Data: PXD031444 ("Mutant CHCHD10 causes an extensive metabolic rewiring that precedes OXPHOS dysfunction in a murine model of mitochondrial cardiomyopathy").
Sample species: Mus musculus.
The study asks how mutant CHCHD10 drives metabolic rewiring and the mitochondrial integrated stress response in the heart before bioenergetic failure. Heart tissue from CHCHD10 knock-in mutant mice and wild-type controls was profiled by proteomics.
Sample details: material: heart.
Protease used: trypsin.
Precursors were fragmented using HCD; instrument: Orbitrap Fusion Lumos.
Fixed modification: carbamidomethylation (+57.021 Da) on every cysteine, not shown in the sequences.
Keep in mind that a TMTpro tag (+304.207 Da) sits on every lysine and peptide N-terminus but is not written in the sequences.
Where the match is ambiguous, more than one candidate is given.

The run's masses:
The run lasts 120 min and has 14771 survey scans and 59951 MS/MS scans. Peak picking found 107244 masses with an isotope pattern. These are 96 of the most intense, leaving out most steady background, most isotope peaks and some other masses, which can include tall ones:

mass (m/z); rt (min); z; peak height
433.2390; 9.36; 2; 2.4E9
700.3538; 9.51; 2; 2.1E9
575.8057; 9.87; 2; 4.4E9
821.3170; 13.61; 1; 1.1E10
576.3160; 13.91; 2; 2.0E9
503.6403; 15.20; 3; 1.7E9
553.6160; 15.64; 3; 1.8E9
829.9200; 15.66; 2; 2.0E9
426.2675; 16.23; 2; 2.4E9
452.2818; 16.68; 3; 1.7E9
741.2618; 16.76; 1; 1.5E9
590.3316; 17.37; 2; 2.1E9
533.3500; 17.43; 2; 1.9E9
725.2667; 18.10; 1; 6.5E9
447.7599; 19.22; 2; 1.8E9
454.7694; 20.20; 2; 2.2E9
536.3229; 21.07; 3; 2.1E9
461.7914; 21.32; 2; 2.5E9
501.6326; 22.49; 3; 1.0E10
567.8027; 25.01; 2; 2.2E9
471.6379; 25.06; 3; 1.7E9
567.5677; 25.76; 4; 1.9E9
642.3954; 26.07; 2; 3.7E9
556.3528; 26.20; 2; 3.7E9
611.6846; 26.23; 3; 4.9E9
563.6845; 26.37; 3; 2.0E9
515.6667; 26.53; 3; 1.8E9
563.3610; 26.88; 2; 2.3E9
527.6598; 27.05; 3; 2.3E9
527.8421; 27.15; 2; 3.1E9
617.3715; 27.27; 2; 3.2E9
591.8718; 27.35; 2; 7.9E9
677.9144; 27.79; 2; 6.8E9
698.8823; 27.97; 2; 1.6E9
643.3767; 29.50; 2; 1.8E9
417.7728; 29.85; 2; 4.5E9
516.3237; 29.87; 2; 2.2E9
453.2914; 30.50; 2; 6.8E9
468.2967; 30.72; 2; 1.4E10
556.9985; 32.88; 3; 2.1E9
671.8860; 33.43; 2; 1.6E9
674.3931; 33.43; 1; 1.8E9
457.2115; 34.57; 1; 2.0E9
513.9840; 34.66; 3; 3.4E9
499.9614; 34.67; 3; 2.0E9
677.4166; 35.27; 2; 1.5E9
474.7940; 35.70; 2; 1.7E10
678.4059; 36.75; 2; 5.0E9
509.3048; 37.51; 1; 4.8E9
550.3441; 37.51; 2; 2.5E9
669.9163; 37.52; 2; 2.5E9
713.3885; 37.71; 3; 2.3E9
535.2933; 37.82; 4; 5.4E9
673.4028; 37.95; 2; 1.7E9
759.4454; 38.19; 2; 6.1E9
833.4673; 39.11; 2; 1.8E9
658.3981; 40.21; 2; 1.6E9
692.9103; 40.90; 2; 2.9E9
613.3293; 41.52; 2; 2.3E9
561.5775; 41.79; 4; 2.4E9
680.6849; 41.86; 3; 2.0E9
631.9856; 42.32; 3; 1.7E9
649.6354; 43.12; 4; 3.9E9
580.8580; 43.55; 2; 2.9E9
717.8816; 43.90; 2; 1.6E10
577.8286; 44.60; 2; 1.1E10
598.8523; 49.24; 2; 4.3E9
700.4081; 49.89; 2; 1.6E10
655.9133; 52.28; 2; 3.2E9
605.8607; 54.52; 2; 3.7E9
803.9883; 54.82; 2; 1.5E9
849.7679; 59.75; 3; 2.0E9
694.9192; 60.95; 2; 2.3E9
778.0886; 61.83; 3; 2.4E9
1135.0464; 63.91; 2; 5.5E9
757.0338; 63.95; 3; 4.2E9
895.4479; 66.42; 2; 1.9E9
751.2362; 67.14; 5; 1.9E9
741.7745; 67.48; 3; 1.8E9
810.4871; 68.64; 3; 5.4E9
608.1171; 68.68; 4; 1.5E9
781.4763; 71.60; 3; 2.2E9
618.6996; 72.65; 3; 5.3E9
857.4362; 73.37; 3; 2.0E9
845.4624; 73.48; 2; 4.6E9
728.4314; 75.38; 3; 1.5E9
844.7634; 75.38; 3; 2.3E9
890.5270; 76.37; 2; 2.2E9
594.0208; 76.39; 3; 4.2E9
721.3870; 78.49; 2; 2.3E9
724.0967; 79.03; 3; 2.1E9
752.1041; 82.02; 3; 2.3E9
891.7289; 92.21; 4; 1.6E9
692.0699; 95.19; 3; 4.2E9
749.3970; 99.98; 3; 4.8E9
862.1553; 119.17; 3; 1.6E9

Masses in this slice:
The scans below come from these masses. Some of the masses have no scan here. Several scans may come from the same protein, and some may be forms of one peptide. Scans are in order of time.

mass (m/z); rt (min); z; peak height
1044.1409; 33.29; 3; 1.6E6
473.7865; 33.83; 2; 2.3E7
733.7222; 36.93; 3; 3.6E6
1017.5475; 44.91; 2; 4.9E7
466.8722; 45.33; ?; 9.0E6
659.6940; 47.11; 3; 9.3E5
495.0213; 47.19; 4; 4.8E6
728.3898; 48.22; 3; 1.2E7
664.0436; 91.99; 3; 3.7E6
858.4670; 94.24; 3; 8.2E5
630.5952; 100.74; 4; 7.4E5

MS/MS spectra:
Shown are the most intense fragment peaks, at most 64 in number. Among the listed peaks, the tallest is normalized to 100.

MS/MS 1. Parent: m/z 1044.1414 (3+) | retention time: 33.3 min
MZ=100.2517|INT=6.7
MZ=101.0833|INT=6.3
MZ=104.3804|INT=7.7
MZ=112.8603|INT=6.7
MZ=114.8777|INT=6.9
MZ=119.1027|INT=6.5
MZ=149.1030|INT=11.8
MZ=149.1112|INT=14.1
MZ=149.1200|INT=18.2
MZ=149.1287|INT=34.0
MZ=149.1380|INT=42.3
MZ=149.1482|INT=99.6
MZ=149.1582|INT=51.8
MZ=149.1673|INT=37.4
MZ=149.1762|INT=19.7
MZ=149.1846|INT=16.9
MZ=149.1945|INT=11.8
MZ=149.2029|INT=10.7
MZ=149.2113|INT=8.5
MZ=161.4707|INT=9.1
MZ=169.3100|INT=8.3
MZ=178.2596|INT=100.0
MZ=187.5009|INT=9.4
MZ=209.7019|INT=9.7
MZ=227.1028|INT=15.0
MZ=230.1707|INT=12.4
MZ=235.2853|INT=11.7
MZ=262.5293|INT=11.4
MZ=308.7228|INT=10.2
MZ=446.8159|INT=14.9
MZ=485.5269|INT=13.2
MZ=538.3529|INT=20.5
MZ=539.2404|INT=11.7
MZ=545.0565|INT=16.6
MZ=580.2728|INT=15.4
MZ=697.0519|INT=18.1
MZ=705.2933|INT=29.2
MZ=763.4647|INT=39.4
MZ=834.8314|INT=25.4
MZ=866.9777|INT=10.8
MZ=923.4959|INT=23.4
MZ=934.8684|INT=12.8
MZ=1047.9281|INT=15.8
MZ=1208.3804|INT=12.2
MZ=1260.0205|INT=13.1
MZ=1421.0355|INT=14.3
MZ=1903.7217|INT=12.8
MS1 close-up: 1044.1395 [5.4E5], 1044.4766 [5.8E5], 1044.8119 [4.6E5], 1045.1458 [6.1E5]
Proposed peptide: CDGERDCPDGSDEAPEICPQSK
Match confidence: 90%
Other possibilities: n/a
Annotation: 538.3529 -> y2; 580.2728 -> b2; 705.2933 -> b9++; 763.4647 -> y4; 834.8314 -> b12++; 923.4959 -> y5; 934.8684 -> b14++; 1047.9281 -> b16++

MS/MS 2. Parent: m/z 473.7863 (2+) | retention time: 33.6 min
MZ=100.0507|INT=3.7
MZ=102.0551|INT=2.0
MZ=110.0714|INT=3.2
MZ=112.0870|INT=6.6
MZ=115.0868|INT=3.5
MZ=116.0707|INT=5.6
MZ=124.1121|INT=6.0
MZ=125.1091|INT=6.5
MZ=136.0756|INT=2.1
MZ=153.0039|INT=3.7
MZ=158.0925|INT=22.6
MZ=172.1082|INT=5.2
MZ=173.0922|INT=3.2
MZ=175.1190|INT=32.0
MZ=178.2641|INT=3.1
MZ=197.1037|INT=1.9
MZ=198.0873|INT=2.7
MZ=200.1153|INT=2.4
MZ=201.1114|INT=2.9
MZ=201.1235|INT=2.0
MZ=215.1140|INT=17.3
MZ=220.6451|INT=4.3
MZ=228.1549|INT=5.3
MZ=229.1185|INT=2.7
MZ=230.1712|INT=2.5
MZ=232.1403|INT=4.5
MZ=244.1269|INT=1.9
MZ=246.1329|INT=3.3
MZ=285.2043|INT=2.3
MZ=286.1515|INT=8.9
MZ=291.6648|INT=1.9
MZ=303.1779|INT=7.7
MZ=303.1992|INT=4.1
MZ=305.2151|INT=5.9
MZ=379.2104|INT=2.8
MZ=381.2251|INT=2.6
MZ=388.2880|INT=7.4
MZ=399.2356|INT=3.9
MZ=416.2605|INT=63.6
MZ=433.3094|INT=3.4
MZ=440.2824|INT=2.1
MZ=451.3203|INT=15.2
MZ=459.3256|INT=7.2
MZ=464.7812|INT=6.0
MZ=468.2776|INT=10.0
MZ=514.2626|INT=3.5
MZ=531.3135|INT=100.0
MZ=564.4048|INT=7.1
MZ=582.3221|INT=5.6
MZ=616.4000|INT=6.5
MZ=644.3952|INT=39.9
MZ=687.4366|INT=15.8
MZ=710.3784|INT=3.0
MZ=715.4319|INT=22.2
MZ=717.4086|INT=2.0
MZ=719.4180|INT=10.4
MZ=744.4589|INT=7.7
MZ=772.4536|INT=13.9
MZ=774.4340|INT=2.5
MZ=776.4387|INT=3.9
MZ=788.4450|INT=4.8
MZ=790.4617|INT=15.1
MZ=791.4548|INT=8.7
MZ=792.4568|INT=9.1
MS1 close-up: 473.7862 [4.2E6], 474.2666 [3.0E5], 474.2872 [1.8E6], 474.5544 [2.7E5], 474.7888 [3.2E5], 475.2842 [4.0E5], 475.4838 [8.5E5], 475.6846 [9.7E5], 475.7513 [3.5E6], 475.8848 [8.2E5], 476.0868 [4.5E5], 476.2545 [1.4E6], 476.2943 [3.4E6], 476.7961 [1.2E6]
Proposed peptide: none found

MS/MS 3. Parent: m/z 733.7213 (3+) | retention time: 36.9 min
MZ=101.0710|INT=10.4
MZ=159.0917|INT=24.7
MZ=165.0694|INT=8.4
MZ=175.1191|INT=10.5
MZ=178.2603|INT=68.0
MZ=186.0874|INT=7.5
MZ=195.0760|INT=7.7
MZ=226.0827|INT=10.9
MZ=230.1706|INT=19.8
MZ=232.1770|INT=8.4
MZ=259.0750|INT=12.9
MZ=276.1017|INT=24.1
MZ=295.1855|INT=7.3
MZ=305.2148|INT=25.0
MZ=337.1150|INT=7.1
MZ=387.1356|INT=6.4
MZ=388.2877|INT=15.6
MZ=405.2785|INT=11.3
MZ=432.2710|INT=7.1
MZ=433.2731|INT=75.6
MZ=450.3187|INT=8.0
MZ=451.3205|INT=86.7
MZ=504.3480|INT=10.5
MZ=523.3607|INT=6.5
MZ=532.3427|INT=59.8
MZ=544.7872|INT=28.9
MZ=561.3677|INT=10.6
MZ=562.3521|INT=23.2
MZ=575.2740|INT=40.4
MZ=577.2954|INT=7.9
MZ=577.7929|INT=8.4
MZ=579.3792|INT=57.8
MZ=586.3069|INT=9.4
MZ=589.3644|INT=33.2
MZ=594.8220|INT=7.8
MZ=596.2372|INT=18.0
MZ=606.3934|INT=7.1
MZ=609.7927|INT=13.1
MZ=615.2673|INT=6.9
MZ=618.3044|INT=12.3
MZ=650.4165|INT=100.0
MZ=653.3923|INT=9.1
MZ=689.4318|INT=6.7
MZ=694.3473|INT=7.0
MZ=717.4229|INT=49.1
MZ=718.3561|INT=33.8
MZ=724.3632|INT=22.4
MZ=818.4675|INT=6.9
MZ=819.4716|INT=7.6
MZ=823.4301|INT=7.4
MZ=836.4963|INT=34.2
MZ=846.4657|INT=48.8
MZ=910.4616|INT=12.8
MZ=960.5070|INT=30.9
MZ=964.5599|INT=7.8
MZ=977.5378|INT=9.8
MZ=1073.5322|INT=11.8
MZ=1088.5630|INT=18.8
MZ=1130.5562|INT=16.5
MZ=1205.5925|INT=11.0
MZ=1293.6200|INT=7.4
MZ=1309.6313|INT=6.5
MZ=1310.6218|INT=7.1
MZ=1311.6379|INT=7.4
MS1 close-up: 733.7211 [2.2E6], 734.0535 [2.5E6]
Proposed peptide: QVGQENQM[+15.9949]QWAQK
Match confidence: 99%
Other possibilities: n/a
Annotation: 101.0710 -> imm(Q); 159.0917 -> imm(W); 186.0874 -> GQ internal; 276.1017 -> QM[+15.9949] internal; 305.2148 -> intact tag; 405.2785 -> a1; 433.2731 -> b1; 451.3205 -> y1; 504.3480 -> a2; 532.3427 -> b2; 561.3677 -> a3; 562.3521 -> y2-NH3; 579.3792 -> y2; 589.3644 -> b3; 650.4165 -> y3; 689.4318 -> a4; 717.4229 -> b4; 818.4675 -> a5; 819.4716 -> y4-NH3; 836.4963 -> y4; 846.4657 -> b5; 960.5070 -> b6; 964.5599 -> y5; 1088.5630 -> b7

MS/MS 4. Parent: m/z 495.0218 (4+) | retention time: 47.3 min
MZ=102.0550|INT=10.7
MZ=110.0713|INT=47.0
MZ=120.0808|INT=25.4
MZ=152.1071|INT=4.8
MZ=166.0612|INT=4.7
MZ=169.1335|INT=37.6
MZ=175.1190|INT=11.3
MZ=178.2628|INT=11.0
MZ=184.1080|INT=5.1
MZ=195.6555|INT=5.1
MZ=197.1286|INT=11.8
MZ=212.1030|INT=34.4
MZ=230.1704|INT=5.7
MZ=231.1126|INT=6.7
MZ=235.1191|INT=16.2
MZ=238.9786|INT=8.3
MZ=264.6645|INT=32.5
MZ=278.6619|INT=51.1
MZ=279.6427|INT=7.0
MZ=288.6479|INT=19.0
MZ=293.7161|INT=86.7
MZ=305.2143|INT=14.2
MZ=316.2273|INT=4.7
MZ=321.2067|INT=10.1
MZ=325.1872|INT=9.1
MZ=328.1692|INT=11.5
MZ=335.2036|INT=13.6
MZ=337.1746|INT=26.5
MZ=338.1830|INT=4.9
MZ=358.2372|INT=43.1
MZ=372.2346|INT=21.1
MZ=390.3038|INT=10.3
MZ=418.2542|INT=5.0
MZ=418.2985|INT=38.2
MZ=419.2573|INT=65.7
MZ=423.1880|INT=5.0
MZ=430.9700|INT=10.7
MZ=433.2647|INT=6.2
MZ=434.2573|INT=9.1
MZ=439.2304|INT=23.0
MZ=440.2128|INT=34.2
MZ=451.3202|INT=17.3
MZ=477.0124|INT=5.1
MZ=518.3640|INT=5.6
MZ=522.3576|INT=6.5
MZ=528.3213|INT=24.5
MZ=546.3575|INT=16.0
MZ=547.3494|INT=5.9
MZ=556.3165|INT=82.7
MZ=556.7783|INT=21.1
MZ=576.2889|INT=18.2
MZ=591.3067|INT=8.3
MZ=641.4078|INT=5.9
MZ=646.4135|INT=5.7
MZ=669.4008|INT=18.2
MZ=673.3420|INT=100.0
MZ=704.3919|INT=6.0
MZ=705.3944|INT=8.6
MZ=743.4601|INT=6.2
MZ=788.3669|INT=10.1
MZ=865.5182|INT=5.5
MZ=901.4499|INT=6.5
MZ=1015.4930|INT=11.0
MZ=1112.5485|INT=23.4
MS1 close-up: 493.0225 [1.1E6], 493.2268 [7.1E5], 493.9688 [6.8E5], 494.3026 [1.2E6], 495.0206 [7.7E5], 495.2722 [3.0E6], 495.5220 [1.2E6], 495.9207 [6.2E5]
Proposed peptide: NHLPVPNLDPHTYR
Match confidence: 99%
Other possibilities: n/a
Annotation: 110.0713 -> imm(H); 169.1335 -> PV-CO internal; 175.1190 -> y1; 184.1080 -> PN-CO internal; 197.1286 -> PV internal; 212.1030 -> PN internal; 235.1191 -> PH internal; 278.6619 -> b2++; 279.6427 -> y4-H2O++; 288.6479 -> y4++; 305.2143 -> intact tag; 325.1872 -> PNL internal; 328.1692 -> y5-H2O++; 335.2036 -> b3++; 337.1746 -> y5++; 338.1830 -> y2; 419.2573 -> b1; 433.2647 -> b5++; 439.2304 -> y3; 440.2128 -> PNLD internal; 528.3213 -> a2; 556.3165 -> b2; 556.7783 -> y9++; 576.2889 -> y4; 641.4078 -> a3; 669.4008 -> b3; 673.3420 -> y5; 788.3669 -> y6; 865.5182 -> b5; 901.4499 -> y7; 1015.4930 -> y8; 1112.5485 -> y9

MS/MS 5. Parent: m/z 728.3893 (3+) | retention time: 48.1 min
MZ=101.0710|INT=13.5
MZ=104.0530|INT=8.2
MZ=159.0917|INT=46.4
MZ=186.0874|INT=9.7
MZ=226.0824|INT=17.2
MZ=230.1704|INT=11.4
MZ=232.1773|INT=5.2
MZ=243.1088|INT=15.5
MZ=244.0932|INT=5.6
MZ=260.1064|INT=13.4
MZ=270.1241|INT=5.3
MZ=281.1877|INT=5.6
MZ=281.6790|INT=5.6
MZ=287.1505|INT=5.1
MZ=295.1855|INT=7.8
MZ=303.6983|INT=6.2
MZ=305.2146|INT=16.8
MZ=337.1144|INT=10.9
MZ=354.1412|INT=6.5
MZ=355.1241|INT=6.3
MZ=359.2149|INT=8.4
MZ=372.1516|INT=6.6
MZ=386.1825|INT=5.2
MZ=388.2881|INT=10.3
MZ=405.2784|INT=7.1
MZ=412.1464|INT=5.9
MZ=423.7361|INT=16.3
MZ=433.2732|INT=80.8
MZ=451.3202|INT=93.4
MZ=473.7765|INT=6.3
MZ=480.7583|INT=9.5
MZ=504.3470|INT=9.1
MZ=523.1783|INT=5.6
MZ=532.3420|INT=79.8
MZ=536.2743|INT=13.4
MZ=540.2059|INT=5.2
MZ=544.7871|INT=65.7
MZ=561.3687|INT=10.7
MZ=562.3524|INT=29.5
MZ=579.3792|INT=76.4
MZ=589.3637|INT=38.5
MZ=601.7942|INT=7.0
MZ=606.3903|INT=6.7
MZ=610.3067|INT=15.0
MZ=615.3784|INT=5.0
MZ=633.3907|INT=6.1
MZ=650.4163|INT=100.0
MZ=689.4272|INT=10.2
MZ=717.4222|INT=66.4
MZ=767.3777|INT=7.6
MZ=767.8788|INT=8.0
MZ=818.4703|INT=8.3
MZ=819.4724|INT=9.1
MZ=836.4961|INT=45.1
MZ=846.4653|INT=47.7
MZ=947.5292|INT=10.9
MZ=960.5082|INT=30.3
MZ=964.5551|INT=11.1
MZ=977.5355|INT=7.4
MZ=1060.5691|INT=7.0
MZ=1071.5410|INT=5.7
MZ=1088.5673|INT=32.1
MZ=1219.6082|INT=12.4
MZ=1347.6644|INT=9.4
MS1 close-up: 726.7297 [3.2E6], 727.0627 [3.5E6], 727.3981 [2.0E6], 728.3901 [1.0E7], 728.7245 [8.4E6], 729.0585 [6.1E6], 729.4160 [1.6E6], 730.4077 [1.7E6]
Against scan 3, the neutral mass is about 16.00 Da lighter. Shared peaks include scan 3's b5, b6, b7, y1, y2, y3, y4 and y5.
Proposed peptide: QVGQENQMQWAQK
Match confidence: 99%
Other possibilities: n/a
Annotation: 101.0710 -> imm(Q); 104.0530 -> imm(M); 159.0917 -> imm(W); 186.0874 -> GQ internal; 226.0824 -> EN-H2O internal; 243.1088 -> NQ internal; 244.0932 -> EN internal; 260.1064 -> QM internal; 281.6790 -> y2-NH3++; 305.2146 -> intact tag; 354.1412 -> QEN-H2O internal; 372.1516 -> QEN internal; 386.1825 -> QWA internal; 405.2784 -> a1; 433.2732 -> b1; 451.3202 -> y1; 504.3470 -> a2; 532.3420 -> b2; 561.3687 -> a3; 562.3524 -> y2-NH3; 579.3792 -> y2; 589.3637 -> b3; 633.3907 -> y3-NH3; 650.4163 -> y3; 689.4272 -> a4; 717.4222 -> b4; 818.4703 -> a5; 819.4724 -> y4-NH3; 836.4961 -> y4; 846.4653 -> b5; 947.5292 -> y5-NH3; 960.5082 -> b6; 964.5551 -> y5; 1060.5691 -> a7; 1071.5410 -> b7-NH3; 1088.5673 -> b7; 1219.6082 -> b8; 1347.6644 -> b9

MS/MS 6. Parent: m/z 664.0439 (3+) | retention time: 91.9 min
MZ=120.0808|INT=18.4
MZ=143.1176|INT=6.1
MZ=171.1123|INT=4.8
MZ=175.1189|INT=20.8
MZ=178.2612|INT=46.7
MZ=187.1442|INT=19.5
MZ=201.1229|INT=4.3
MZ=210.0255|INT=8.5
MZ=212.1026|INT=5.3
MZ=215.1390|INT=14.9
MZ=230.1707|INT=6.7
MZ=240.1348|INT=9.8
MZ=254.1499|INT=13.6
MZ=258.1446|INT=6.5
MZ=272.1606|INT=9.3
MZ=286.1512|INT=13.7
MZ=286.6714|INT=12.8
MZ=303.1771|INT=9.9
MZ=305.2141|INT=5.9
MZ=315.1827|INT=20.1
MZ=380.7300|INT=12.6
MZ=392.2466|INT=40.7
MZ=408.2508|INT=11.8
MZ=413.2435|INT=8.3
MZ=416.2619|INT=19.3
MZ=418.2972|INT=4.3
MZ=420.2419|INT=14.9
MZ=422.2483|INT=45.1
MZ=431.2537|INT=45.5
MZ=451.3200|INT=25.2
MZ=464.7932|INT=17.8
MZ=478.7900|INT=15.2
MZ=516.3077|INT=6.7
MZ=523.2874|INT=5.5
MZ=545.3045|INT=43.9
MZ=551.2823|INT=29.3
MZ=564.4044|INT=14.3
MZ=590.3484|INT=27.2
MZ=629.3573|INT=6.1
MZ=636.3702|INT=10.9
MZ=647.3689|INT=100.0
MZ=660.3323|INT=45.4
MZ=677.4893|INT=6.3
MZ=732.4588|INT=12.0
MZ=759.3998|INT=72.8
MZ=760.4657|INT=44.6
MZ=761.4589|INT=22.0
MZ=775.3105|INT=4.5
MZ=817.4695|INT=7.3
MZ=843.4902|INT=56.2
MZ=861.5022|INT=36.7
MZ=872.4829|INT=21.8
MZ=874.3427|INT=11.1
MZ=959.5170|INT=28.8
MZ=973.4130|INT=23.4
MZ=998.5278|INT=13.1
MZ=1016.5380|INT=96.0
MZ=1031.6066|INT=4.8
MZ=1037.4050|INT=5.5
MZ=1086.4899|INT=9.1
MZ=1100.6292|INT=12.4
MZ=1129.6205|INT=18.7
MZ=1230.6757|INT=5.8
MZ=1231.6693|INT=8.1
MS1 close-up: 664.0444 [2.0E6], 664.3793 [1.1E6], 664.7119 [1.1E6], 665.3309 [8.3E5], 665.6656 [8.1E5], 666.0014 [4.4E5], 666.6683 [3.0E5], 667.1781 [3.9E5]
Proposed peptide: SPTGLTLGSLVDEIQR
Match confidence: 99%
Other possibilities: n/a
Annotation: 143.1176 -> GL-CO internal; 171.1123 -> GL internal; 175.1189 -> y1; 187.1442 -> LT-CO internal; 201.1229 -> SL internal; 215.1390 -> LT internal; 240.1348 -> LGS-H2O internal; 254.1499 -> TGL-H2O internal; 258.1446 -> LGS internal; 272.1606 -> TGL internal; 286.1512 -> y2-NH3; 303.1771 -> y2; 305.2141 -> intact tag; 392.2466 -> b1; 416.2619 -> y3; 545.3045 -> y4; 590.3484 -> b3; 629.3573 -> b4-H2O; 647.3689 -> b4; 660.3323 -> y5; 759.3998 -> y6; 843.4902 -> b6-H2O; 861.5022 -> b6; 872.4829 -> y7; 959.5170 -> y8; 998.5278 -> y9-H2O; 1016.5380 -> y9; 1031.6066 -> b8; 1100.6292 -> b9-H2O; 1129.6205 -> y10; 1230.6757 -> y11; 1231.6693 -> y11 13C

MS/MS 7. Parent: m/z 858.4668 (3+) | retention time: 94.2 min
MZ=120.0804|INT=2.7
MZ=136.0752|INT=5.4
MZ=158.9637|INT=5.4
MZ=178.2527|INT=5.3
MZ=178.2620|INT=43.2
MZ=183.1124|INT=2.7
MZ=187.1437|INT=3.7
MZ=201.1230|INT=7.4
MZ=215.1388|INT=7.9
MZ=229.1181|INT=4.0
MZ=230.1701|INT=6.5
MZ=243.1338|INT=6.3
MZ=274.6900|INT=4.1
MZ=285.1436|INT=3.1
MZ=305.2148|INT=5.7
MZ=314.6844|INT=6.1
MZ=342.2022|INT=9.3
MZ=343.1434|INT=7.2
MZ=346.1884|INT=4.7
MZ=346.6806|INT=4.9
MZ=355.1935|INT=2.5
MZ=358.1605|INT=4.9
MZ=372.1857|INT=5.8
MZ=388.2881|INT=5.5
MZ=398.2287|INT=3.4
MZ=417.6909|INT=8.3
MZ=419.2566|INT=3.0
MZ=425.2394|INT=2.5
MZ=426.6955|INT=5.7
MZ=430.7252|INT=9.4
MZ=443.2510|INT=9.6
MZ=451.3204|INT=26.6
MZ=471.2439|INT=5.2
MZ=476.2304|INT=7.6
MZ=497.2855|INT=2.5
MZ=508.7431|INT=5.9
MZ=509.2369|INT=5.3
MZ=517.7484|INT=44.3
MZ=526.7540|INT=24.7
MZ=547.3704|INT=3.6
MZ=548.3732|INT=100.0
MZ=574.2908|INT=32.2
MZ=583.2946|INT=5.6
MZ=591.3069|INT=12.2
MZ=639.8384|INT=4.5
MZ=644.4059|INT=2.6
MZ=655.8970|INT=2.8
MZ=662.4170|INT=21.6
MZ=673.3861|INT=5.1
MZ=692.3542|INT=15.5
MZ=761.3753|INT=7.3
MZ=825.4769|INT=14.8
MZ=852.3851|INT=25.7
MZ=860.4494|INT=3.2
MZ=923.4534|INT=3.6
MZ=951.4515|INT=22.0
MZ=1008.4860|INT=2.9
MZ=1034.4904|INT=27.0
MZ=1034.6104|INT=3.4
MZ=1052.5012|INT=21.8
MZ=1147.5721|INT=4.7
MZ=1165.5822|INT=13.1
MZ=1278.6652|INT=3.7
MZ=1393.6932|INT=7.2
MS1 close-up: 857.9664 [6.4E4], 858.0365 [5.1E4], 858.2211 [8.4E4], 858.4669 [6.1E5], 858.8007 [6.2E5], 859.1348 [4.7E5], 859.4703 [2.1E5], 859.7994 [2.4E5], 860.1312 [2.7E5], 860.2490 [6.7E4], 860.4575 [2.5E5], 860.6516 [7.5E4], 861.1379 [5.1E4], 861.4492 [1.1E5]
Proposed peptide: NGDTCVTLLDLELYNPK
Match confidence: 99%
Other possibilities: n/a
Annotation: 136.0752 -> imm(Y); 183.1124 -> VT-H2O internal; 187.1437 -> TL-CO internal; 201.1230 -> VT internal; 215.1388 -> TL internal; 229.1181 -> LD internal; 243.1338 -> LE internal; 274.6900 -> y2++; 305.2148 -> intact tag; 342.2022 -> LLD internal; 358.1605 -> DLE internal; 419.2566 -> b1; 443.2510 -> TLLD internal; 451.3204 -> y1; 471.2439 -> LDLE internal; 548.3732 -> y2; 591.3069 -> b3; 644.4059 -> y3-H2O; 662.4170 -> y3; 692.3542 -> b4; 825.4769 -> y4; 852.3851 -> b5; 923.4534 -> a6; 951.4515 -> b6; 1034.4904 -> b7-H2O; 1052.5012 -> b7; 1147.5721 -> b8-H2O; 1165.5822 -> b8; 1278.6652 -> b9; 1393.6932 -> b10

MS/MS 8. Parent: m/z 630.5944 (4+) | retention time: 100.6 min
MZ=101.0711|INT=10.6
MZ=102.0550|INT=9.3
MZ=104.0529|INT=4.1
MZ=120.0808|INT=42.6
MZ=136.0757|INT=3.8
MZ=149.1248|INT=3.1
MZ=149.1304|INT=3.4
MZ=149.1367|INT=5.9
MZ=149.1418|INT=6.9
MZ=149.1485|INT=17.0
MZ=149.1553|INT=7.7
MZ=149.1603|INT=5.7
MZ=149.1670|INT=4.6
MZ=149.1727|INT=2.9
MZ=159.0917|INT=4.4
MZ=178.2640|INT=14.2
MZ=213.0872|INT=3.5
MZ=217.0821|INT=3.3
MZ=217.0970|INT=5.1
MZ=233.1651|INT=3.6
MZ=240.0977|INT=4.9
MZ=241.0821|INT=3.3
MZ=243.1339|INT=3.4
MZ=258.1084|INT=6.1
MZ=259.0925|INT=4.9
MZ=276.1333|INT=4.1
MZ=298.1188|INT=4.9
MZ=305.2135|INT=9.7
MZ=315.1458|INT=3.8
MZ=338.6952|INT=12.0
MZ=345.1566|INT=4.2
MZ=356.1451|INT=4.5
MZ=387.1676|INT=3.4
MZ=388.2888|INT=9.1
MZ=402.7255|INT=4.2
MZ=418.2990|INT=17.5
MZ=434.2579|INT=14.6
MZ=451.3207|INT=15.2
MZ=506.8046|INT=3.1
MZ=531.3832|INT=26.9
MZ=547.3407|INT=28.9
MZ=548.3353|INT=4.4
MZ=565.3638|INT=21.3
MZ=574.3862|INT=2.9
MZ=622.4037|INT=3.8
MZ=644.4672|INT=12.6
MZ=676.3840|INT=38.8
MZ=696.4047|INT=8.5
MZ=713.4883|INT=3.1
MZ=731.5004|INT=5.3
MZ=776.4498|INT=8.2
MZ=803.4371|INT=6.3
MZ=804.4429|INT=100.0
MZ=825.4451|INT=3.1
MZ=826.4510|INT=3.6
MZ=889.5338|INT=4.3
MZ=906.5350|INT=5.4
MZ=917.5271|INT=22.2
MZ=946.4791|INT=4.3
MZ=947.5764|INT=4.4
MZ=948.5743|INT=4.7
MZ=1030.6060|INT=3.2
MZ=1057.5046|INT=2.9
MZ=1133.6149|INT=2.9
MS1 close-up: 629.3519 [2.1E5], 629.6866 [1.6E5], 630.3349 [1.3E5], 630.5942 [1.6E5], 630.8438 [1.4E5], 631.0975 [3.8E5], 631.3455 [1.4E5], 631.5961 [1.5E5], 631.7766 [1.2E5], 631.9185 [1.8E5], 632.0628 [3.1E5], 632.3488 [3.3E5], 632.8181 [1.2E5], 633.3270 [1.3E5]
Proposed peptide: LILSTDTLEEFQEMNK
Match confidence: 99%
Other possibilities: n/a
Annotation: 101.0711 -> imm(Q); 102.0550 -> imm(E); 104.0529 -> imm(M); 120.0808 -> imm(F); 305.2135 -> intact tag; 418.2990 -> b1; 451.3207 -> y1; 531.3832 -> b2; 548.3353 -> y2-NH3; 565.3638 -> y2; 644.4672 -> b3; 696.4047 -> y3; 713.4883 -> b4-H2O; 731.5004 -> b4; 825.4451 -> y4; 947.5764 -> b6; 948.5743 -> b6 13C; 1030.6060 -> b7-H2O

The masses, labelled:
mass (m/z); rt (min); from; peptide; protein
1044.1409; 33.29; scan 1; CDGERDCPDGSDEAPEICPQSK; Lrp1
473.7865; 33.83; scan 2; unknown; -
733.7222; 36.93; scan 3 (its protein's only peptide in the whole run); QVGQENQM[+15.9949]QWAQK; Gstz1 (rests on one peptide)
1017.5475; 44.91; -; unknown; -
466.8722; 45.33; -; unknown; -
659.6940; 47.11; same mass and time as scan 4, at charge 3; NHLPVPNLDPHTYR; Suox
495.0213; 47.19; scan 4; NHLPVPNLDPHTYR; Suox
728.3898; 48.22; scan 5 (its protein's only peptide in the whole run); QVGQENQMQWAQK; Gstz1 (rests on one peptide)
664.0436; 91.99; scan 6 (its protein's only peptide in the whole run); SPTGLTLGSLVDEIQR; Ehhadh (rests on one peptide)
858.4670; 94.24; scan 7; NGDTCVTLLDLELYNPK; Lrp1
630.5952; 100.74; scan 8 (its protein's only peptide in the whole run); LILSTDTLEEFQEMNK; Uqcc2 (rests on one peptide)

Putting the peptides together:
- Scans 1 and 7: 2 peptides of Prolow-density lipoprotein receptor-related protein 1 (Lrp1, Q91ZX7). These scans cover residues 48-69 and 311-327 of its 4545 residues.